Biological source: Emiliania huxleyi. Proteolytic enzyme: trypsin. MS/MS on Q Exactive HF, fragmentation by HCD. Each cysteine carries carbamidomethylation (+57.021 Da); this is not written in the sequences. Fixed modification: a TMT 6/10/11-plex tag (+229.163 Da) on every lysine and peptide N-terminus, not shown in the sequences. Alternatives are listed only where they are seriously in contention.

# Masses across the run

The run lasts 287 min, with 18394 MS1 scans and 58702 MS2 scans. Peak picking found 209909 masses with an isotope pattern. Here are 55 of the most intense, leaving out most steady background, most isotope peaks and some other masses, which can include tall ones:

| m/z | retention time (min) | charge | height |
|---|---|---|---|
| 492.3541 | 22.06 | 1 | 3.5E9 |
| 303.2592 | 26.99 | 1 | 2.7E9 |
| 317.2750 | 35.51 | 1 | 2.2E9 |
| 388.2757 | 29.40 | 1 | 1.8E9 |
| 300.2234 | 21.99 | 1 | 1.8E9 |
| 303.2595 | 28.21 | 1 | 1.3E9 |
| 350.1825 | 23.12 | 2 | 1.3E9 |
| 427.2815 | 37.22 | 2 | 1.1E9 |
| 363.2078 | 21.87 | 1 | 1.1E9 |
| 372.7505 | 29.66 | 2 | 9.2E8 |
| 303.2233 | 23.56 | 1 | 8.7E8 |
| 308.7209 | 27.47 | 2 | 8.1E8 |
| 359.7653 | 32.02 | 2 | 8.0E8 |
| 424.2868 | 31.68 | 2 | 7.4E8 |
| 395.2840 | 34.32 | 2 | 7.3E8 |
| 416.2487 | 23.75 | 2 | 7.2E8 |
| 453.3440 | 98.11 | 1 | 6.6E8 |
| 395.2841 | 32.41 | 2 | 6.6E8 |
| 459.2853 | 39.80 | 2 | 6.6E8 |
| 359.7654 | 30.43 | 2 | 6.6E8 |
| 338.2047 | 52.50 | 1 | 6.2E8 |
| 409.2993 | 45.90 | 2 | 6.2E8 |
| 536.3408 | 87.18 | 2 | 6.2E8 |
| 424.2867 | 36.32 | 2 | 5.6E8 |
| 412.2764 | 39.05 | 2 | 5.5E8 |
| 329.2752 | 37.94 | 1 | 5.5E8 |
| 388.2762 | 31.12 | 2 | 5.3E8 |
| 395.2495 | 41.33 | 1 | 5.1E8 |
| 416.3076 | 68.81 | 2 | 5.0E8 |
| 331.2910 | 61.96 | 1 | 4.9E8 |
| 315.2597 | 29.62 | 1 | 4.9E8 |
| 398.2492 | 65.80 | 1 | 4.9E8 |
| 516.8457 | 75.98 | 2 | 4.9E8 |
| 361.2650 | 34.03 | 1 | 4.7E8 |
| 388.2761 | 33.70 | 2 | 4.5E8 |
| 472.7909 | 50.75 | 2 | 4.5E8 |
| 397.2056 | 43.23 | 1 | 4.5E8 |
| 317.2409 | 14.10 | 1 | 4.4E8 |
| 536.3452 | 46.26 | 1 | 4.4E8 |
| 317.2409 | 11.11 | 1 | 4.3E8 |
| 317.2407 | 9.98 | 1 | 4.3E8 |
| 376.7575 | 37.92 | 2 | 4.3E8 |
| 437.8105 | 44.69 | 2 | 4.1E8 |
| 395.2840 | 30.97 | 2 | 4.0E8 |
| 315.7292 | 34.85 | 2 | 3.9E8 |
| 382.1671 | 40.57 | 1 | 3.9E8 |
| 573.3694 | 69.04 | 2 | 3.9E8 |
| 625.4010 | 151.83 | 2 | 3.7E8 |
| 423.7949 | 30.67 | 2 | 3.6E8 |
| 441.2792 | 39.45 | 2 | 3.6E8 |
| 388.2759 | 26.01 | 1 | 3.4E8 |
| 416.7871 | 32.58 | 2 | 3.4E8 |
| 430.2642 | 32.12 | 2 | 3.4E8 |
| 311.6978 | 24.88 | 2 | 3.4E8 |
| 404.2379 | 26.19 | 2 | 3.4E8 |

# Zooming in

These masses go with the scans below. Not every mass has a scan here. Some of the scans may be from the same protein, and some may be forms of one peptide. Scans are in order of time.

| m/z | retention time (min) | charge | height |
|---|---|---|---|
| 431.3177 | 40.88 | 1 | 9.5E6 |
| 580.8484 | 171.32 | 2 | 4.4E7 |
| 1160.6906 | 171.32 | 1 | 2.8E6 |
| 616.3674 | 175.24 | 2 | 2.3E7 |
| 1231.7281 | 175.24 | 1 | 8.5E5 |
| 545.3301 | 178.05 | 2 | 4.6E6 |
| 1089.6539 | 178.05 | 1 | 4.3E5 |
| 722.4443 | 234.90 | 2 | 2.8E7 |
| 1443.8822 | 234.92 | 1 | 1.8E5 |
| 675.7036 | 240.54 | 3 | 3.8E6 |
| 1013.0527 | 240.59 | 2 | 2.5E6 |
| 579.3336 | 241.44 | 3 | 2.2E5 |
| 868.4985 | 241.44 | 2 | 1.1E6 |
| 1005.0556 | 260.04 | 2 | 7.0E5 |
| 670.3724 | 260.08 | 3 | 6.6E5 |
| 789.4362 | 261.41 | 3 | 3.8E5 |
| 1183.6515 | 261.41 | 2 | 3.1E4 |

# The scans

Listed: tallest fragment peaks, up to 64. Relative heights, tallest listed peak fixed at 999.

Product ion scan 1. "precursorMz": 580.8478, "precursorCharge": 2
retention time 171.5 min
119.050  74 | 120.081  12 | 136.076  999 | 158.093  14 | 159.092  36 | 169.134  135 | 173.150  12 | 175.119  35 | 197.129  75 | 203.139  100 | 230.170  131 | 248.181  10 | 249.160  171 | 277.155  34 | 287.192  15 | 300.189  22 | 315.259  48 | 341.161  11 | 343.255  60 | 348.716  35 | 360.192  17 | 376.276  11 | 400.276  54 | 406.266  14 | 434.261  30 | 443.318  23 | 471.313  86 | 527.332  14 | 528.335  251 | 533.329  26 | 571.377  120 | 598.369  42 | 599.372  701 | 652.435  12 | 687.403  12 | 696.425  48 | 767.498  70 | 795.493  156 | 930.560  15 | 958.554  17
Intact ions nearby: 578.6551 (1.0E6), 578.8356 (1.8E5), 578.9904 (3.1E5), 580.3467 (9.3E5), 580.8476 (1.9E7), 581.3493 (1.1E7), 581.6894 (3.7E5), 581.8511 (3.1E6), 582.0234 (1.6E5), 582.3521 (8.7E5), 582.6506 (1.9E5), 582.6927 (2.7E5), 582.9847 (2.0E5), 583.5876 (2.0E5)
Marked peaks: 136.076 immonium Y | 169.134 int(PV-CO) | 197.129 int(PV) | 203.139 y2 | 230.170 whole tag | 249.160 int(YL-CO) | 277.155 int(YL) | 315.259 a1 | 343.255 b1 | 360.192 int(PVY) | 400.276 b2 | 443.318 a3 | 471.313 b3 | 528.335 b4 | 571.377 a5 | 599.372 b5 | 696.425 b6 | 767.498 a7 | 795.493 b7 | 930.560 a8 | 958.554 b8
ID: IGAGAPVYLA, near certain, 99%
Protein: Histone H2A (EMIHUDRAFT_66170, R1DP38)

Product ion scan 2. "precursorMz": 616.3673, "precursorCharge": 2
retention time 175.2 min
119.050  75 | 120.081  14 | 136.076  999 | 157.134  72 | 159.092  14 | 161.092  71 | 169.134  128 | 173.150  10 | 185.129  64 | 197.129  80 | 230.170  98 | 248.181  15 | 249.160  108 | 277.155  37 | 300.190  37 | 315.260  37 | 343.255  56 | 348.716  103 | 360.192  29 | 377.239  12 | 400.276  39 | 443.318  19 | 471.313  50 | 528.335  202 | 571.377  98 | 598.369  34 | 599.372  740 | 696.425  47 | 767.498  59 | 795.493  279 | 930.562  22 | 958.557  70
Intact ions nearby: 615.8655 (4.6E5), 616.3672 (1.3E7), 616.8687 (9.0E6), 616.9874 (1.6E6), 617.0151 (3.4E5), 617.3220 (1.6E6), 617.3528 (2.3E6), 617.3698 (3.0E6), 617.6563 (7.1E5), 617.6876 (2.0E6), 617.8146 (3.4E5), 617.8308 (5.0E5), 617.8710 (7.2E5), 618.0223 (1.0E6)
Compared with scan 1, the neutral mass is about 71.04 Da heavier. The peaks in common include scan 1's b1, b2, b3, b4, b5, b6, b7 and b8.
Marked peaks: 136.076 immonium Y | 157.134 int(LA-CO) | 161.092 y2 | 169.134 int(PV-CO) | 185.129 int(LA) | 197.129 int(PV) | 230.170 whole tag | 249.160 int(YL-CO) | 277.155 int(YL) | 315.260 a1 | 343.255 b1 | 360.192 int(PVY) | 400.276 b2 | 443.318 a3 | 471.313 b3 | 528.335 b4 | 571.377 a5 | 599.372 b5 | 696.425 b6 | 767.498 a7 | 795.493 b7 | 930.562 a8 | 958.557 b8
ID: IGAGAPVYLAA, near certain, 99%
Protein: Histone H2A (EMIHUDRAFT_66170, R1DP38)

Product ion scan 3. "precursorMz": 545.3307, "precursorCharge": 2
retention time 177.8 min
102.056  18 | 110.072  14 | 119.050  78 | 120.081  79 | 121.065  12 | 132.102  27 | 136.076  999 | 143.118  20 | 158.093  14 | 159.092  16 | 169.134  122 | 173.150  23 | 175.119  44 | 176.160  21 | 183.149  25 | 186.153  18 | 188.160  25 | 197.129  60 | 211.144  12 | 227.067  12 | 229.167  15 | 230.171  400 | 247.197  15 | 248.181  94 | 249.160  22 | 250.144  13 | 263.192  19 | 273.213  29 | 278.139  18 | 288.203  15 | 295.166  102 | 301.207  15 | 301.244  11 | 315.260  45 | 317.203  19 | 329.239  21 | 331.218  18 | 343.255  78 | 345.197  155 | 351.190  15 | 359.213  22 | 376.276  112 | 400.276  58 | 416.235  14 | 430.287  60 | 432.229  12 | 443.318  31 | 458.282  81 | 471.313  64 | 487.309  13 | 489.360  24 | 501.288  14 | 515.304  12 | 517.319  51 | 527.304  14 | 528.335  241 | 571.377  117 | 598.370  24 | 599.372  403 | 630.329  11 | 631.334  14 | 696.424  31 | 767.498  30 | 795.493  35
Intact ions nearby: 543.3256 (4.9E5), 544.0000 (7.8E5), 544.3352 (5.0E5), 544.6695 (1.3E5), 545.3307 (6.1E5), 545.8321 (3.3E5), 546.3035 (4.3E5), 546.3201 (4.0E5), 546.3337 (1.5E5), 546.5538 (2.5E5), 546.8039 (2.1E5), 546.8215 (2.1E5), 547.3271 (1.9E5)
Against scan 1, this peptide measures about 71.03 Da lighter. Recurring here: that scan's b1, b2, b3, b4, b5, b6 and b7. Shifted by that mass: that scan's y2 to 132.102 (y1 here).
Marked peaks: 132.102 y1 | 136.076 immonium Y | 169.134 int(PV-CO) | 197.129 int(PV) | 230.171 whole tag | 295.166 y2 | 315.260 a1 | 343.255 b1 | 400.276 b2 | 443.318 a3 | 471.313 b3 | 528.335 b4 | 571.377 a5 | 599.372 b5 | 696.424 b6 | 767.498 a7 | 795.493 b7
ID: IGAGAPVYL, near certain, 99%
Protein: Histone H2A (EMIHUDRAFT_66170, R1DP38)

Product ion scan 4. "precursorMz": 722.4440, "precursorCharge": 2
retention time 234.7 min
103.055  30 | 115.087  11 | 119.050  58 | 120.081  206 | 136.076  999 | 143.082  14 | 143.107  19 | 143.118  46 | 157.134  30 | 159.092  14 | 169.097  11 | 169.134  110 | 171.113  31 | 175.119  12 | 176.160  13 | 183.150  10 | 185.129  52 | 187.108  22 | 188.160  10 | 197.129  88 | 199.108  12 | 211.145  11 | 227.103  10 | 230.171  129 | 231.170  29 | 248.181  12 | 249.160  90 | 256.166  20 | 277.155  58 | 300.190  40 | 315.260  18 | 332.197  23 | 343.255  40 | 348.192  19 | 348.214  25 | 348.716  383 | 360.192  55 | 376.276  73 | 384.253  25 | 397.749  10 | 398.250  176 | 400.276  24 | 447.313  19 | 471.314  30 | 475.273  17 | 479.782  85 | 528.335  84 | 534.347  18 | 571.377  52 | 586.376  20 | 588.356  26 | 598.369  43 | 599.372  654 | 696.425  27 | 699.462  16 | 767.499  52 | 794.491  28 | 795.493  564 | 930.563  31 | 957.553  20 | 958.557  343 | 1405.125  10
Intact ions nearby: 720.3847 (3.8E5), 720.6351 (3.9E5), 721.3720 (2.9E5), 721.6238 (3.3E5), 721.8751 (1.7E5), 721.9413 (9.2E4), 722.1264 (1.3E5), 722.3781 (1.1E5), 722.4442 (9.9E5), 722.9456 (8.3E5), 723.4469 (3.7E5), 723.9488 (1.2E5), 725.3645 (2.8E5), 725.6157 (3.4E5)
Against scan 2, this peptide measures about 212.15 Da heavier. Shared peaks include scan 2's b1, b2, b3, b4, b5, b6, b7 and b8.
Marked peaks: 115.087 int(AA-CO) | 136.076 immonium Y | 143.082 int(AA) | 143.118 int(AV-CO) | 157.134 int(LA-CO) | 169.097 int(AP) | 169.134 int(PV-CO) | 171.113 int(AV) | 185.129 int(LA) | 197.129 int(PV) | 230.171 whole tag | 231.170 y2 | 249.160 int(YL-CO) | 256.166 int(LAA) | 277.155 int(YL) | 315.260 a1 | 343.255 b1 | 348.192 int(YLA) | 360.192 int(PVY) | 400.276 b2 | 471.314 b3 | 528.335 b4 | 571.377 a5 | 599.372 b5 | 696.425 b6 | 767.499 a7 | 795.493 b7 | 930.563 a8 | 958.557 b8
ID: IGAGAPVYLAAVL, near certain, 99%
Protein: Histone H2A (EMIHUDRAFT_66170, R1DP38)

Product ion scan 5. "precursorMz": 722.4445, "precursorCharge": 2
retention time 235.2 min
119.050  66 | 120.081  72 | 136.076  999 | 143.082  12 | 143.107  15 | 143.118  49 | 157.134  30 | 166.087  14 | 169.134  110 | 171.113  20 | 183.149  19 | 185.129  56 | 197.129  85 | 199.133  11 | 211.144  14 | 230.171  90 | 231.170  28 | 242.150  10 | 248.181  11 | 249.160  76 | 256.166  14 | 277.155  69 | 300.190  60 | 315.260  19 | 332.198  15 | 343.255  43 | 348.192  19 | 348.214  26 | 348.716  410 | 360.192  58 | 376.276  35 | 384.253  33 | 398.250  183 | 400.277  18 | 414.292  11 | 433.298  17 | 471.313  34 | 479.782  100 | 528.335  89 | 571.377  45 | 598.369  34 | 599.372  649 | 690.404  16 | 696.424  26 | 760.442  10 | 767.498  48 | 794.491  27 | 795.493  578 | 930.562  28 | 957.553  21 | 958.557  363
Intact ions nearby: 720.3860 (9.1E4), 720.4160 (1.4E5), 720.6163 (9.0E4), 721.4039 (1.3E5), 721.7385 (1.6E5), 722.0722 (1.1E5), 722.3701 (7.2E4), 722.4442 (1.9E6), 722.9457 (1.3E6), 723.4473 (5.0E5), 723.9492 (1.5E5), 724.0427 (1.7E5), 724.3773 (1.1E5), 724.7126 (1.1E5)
The same precursor as scan 4. Recurring here: that scan's b2, b3, b4, b5, b6, b7, b8 and y2.
Marked peaks: 136.076 immonium Y | 143.082 int(AA) | 143.118 int(AV-CO) | 157.134 int(LA-CO) | 169.134 int(PV-CO) | 171.113 int(AV) | 185.129 int(LA) | 197.129 int(PV) | 230.171 whole tag | 231.170 y2 | 242.150 int(AAV) | 249.160 int(YL-CO) | 256.166 int(LAA) | 277.155 int(YL) | 315.260 a1 | 343.255 b1 | 348.192 int(YLA) | 360.192 int(PVY) | 400.277 b2 | 471.313 b3 | 528.335 b4 | 571.377 a5 | 599.372 b5 | 696.424 b6 | 767.498 a7 | 795.493 b7 | 930.562 a8 | 958.557 b8
ID: IGAGAPVYLAAVL, near certain, 99%
Protein: Histone H2A (EMIHUDRAFT_66170, R1DP38)

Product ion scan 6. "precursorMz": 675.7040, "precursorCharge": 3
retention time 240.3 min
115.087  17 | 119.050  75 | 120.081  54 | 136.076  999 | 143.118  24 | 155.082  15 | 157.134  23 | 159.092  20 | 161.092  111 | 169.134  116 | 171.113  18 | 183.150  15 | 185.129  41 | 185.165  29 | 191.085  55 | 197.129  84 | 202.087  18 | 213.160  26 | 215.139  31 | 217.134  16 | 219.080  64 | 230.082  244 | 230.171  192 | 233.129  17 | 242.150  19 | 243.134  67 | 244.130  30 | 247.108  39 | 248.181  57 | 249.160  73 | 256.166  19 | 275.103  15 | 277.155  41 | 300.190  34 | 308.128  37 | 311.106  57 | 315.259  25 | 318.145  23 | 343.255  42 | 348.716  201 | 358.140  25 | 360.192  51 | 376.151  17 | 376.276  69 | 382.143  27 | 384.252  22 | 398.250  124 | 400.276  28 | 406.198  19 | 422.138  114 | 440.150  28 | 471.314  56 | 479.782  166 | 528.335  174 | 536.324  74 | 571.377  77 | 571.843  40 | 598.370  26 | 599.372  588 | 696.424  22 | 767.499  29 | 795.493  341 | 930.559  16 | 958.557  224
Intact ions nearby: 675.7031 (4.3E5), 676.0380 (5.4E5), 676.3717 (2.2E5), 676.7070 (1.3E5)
Against scan 5, this peptide measures about 581.22 Da heavier. Shared peaks include scan 5's b1, b2, b3, b4, b5, b6, b7 and b8.
Marked peaks: 136.076 immonium Y | 143.118 int(AV-CO) | 157.134 int(LA-CO) | 161.092 y2 | 169.134 int(PV-CO) | 171.113 int(AV) | 185.129 int(LA) | 185.165 int(VL-CO) | 191.085 int(M(+15.99)A-CO) | 197.129 int(PV) | 213.160 int(VL) | 215.139 int(LE-CO) | 219.080 int(M(+15.99)A) | 230.171 whole tag | 242.150 int(AAV) | 243.134 int(LE) | 244.130 y3-CH4SO | 249.160 int(YL-CO) | 256.166 int(LAA) | 277.155 int(YL) | 308.128 y3 | 311.106 int(YM(+15.99)) | 315.259 a1 | 343.255 b1 | 360.192 int(PVY) | 382.143 int(YM(+15.99)A) | 400.276 b2 | 406.198 int(LEY) | 422.138 int(EYM(+15.99)-H2O) | 440.150 int(EYM(+15.99)) | 471.314 b3 | 528.335 b4 | 571.377 a5 | 599.372 b5 | 696.424 b6 | 767.499 a7 | 795.493 b7 | 930.559 a8 | 958.557 b8
ID: IGAGAPVYLAAVLEYM(+15.99)AA, near certain, 99%
Protein: Histone H2A (EMIHUDRAFT_66170, R1DP38)

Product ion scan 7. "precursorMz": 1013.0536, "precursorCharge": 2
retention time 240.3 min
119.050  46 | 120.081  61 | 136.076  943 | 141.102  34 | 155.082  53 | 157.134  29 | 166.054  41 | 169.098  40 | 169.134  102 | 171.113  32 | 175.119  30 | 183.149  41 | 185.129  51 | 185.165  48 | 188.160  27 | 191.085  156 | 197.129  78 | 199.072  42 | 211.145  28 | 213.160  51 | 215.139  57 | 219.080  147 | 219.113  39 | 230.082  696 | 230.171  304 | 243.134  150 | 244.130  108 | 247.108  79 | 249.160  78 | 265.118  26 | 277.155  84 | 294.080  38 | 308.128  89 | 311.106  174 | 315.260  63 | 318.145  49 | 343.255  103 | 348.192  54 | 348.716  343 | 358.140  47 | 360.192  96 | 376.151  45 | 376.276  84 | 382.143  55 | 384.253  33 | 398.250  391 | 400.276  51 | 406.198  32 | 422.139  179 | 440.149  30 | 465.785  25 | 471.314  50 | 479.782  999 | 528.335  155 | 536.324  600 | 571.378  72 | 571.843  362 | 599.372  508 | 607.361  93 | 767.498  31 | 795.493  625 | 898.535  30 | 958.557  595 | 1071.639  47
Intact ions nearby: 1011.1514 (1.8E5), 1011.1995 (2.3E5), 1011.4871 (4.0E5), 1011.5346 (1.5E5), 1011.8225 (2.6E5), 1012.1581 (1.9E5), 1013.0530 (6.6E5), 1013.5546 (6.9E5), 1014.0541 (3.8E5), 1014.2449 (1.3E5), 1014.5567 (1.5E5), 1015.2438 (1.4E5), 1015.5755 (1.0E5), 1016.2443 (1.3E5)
Same neutral mass as scan 6, at another charge and at about the same time. Recurring here: that scan's b1, b2, b3, b4, b5, b7, b8 and y3.
Marked peaks: 136.076 immonium Y | 230.171 whole tag | 244.130 y3-CH4SO | 308.128 y3 | 315.260 a1 | 343.255 b1 | 348.192 int(YLA) | 360.192 int(PVY) | 382.143 int(YM(+15.99)A) | 400.276 b2 | 406.198 int(LEY) | 422.139 int(EYM(+15.99)-H2O) | 440.149 int(EYM(+15.99)) | 471.314 b3 | 528.335 b4 | 571.378 a5 | 599.372 b5 | 767.498 a7 | 795.493 b7 | 958.557 b8 | 1071.639 b9
ID: IGAGAPVYLAAVLEYM(+15.99)AA, near certain, 99%
Protein: Histone H2A (EMIHUDRAFT_66170, R1DP38)

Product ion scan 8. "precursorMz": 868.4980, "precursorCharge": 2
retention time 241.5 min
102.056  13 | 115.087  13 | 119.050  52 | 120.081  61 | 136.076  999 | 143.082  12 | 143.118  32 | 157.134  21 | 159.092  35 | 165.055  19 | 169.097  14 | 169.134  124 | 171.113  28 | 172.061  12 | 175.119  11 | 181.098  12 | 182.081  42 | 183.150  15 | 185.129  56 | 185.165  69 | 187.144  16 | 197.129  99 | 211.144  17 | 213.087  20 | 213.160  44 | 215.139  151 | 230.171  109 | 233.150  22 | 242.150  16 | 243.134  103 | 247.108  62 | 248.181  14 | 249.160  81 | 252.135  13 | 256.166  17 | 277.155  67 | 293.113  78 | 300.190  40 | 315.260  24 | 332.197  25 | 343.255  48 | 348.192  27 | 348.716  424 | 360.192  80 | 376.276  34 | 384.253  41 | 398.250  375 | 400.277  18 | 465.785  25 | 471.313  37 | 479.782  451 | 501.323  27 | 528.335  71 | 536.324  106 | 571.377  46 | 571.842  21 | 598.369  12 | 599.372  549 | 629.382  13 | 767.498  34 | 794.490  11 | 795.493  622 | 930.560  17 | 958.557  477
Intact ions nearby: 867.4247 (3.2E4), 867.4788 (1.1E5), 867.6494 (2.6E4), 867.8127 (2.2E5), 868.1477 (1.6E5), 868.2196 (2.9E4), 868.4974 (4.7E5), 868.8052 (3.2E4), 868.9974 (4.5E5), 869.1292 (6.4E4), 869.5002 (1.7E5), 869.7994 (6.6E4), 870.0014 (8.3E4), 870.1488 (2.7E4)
Compared with scan 5, the neutral mass is about 292.11 Da heavier. The peaks in common include scan 5's b1, b2, b3, b4, b5, b7 and b8.
Marked peaks: 102.056 immonium E | 115.087 int(AA-CO) | 136.076 immonium Y | 143.082 int(AA) | 143.118 int(AV-CO) | 157.134 int(LA-CO) | 169.097 int(AP) | 169.134 int(PV-CO) | 171.113 int(AV) | 182.081 y1 | 185.129 int(LA) | 185.165 int(VL-CO) | 197.129 int(PV) | 213.160 int(VL) | 215.139 int(LE-CO) | 230.171 whole tag | 242.150 int(AAV) | 243.134 int(LE) | 249.160 int(YL-CO) | 256.166 int(LAA) | 277.155 int(YL) | 293.113 y2-H2O | 315.260 a1 | 343.255 b1 | 348.192 int(YLA) | 360.192 int(PVY) | 400.277 b2 | 471.313 b3 | 528.335 b4 | 571.377 a5 | 599.372 b5 | 767.498 a7 | 795.493 b7 | 930.560 a8 | 958.557 b8
ID: IGAGAPVYLAAVLEY, near certain, 99%
Protein: Histone H2A (EMIHUDRAFT_66170, R1DP38)

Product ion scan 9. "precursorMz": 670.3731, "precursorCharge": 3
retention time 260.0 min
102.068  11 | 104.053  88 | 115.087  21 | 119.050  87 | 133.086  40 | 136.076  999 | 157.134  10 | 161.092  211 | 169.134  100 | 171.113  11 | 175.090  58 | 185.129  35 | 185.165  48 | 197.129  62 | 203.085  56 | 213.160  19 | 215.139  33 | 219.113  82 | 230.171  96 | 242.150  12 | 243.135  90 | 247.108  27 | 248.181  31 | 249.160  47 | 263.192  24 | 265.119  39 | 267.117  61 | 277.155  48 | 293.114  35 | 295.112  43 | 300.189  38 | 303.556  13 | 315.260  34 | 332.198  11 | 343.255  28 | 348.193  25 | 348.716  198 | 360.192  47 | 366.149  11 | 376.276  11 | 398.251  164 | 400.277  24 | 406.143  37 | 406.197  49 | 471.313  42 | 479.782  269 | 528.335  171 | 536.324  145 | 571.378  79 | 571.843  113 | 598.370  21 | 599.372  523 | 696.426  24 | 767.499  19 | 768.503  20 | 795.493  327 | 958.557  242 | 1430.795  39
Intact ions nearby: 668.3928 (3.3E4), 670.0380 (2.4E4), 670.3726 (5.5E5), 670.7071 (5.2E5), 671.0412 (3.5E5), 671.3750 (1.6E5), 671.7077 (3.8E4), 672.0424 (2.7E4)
Relative to scan 6, the neutral mass is about 15.99 Da lighter. Recurring here: that scan's b2, b3, b4, b5, b6, b7, b8 and y2.
Marked peaks: 104.053 immonium M | 136.076 immonium Y | 157.134 int(LA-CO) | 161.092 y2 | 169.134 int(PV-CO) | 171.113 int(AV) | 175.090 int(MA-CO) | 185.129 int(LA) | 185.165 int(VL-CO) | 197.129 int(PV) | 203.085 int(MA) | 213.160 int(VL) | 215.139 int(LE-CO) | 230.171 whole tag | 242.150 int(AAV) | 243.135 int(LE) | 249.160 int(YL-CO) | 265.119 int(EY-CO) | 267.117 int(YM-CO) | 277.155 int(YL) | 293.114 int(EY) | 295.112 int(YM) | 315.260 a1 | 343.255 b1 | 348.193 int(YLA) | 360.192 int(PVY) | 366.149 int(YMA) | 400.277 b2 | 406.197 int(LEY) | 471.313 b3 | 528.335 b4 | 571.378 a5 | 599.372 b5 | 696.426 b6 | 767.499 a7 | 795.493 b7 | 958.557 b8
ID: IGAGAPVYLAAVLEYMAA, near certain, 99%
Protein: Histone H2A (EMIHUDRAFT_66170, R1DP38)

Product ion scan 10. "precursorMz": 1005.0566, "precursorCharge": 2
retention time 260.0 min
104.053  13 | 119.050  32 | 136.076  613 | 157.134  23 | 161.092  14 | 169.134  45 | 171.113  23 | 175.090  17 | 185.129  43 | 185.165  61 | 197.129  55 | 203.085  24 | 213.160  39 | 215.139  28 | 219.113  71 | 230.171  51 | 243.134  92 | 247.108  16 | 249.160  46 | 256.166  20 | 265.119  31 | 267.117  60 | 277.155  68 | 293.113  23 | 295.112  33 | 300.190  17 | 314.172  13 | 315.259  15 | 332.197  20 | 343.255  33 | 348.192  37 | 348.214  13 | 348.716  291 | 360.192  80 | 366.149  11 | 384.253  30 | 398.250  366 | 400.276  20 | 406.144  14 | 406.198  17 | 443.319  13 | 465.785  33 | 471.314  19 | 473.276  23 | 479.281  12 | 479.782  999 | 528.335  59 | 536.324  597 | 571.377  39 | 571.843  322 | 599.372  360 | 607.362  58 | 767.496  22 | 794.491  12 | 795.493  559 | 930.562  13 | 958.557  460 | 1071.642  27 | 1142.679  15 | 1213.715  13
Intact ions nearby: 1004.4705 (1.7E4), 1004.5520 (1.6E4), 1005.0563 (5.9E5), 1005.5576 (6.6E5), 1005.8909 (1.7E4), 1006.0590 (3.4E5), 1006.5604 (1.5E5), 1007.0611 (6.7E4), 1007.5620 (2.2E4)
The same neutral mass as scan 9, in a different charge state and at about the same time. Shared peaks include that scan's b1, b2, b3, b4, b5, b7, b8 and y2.
Marked peaks: 104.053 immonium M | 136.076 immonium Y | 161.092 y2 | 230.171 whole tag | 256.166 int(LAA) | 315.259 a1 | 343.255 b1 | 348.192 int(YLA) | 360.192 int(PVY) | 366.149 int(YMA) | 400.276 b2 | 406.198 int(LEY) | 443.319 a3 | 471.314 b3 | 473.276 int(PVYL) | 528.335 b4 | 571.377 a5 | 599.372 b5 | 767.496 a7 | 795.493 b7 | 930.562 a8 | 958.557 b8 | 1071.642 b9 | 1142.679 b10 | 1213.715 b11
ID: IGAGAPVYLAAVLEYMAA, near certain, 99%
Protein: Histone H2A (EMIHUDRAFT_66170, R1DP38)

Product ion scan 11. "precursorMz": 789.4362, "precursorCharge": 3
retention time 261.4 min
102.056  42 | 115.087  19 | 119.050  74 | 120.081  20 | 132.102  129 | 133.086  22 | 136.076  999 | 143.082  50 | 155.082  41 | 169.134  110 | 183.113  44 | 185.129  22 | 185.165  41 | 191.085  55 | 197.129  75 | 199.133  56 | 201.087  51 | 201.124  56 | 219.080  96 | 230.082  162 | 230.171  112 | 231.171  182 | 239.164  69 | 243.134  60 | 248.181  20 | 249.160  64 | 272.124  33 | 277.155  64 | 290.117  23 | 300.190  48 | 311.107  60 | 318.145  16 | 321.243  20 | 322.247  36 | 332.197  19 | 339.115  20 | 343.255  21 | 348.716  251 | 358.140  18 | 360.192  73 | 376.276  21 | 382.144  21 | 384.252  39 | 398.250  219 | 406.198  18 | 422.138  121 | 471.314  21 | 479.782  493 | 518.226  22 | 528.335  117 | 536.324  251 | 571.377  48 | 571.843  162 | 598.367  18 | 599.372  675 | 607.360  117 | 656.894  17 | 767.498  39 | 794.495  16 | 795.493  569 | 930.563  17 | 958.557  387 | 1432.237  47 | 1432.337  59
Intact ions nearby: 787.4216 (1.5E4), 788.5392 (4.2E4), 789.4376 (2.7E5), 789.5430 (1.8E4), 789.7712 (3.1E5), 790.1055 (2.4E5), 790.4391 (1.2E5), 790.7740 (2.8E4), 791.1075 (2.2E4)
Compared with scan 7, this peptide measures about 341.19 Da heavier. The peaks in common include scan 7's b1, b3, b4, b5, b7 and b8.
Marked peaks: 102.056 immonium E | 115.087 int(AA-CO) | 132.102 y1 | 136.076 immonium Y | 143.082 int(AA) | 169.134 int(PV-CO) | 185.129 int(LA) | 191.085 int(M(+15.99)A-CO) | 197.129 int(PV) | 201.087 int(AE) | 219.080 int(M(+15.99)A) | 230.171 whole tag | 231.171 y2 | 243.134 int(LE) | 249.160 int(YL-CO) | 272.124 int(AAE) | 277.155 int(YL) | 290.117 int(M(+15.99)AA) | 311.107 int(YM(+15.99)) | 343.255 b1 | 360.192 int(PVY) | 382.144 int(YM(+15.99)A) | 406.198 int(LEY) | 471.314 b3 | 528.335 b4 | 571.377 a5 | 599.372 b5 | 767.498 a7 | 795.493 b7 | 930.563 a8 | 958.557 b8
ID: IGAGAPVYLAAVLEYM(+15.99)AAEVL, very likely, 90%
Protein: Histone H2A (EMIHUDRAFT_66170, R1DP38)

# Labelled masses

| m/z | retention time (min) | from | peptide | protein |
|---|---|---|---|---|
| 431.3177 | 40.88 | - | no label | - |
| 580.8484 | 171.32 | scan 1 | IGAGAPVYLA | Histone H2A (R1DP38) |
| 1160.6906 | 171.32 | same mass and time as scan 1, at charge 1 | IGAGAPVYLA | Histone H2A (R1DP38) |
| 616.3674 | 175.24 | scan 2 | IGAGAPVYLAA | Histone H2A (R1DP38) |
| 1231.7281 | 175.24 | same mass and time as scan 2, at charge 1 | IGAGAPVYLAA | Histone H2A (R1DP38) |
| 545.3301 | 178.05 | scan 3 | IGAGAPVYL | Histone H2A (R1DP38) |
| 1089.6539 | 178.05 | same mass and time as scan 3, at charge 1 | IGAGAPVYL | Histone H2A (R1DP38) |
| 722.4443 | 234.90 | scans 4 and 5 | IGAGAPVYLAAVL | Histone H2A (R1DP38) |
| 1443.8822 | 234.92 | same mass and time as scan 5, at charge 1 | IGAGAPVYLAAVL | Histone H2A (R1DP38) |
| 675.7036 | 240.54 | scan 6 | IGAGAPVYLAAVLEYM(+15.99)AA | Histone H2A (R1DP38) |
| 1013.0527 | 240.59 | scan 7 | IGAGAPVYLAAVLEYM(+15.99)AA | Histone H2A (R1DP38) |
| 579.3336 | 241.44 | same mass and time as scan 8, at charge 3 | IGAGAPVYLAAVLEY | Histone H2A (R1DP38) |
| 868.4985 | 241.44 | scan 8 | IGAGAPVYLAAVLEY | Histone H2A (R1DP38) |
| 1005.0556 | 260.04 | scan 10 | IGAGAPVYLAAVLEYMAA | Histone H2A (R1DP38) |
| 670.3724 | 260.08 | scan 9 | IGAGAPVYLAAVLEYMAA | Histone H2A (R1DP38) |
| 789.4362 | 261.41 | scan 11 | IGAGAPVYLAAVLEYM(+15.99)AAEVL | Histone H2A (R1DP38) |
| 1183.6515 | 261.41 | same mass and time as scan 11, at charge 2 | IGAGAPVYLAAVLEYM(+15.99)AAEVL | Histone H2A (R1DP38) |

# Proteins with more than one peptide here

- Scans 1, 2, 3, 4, 5, 6, 7, 8, 9, 10 and 11: 7 peptides of Histone H2A (EMIHUDRAFT_66170, R1DP38). These scans cover residues 42-62 of its 123 residues.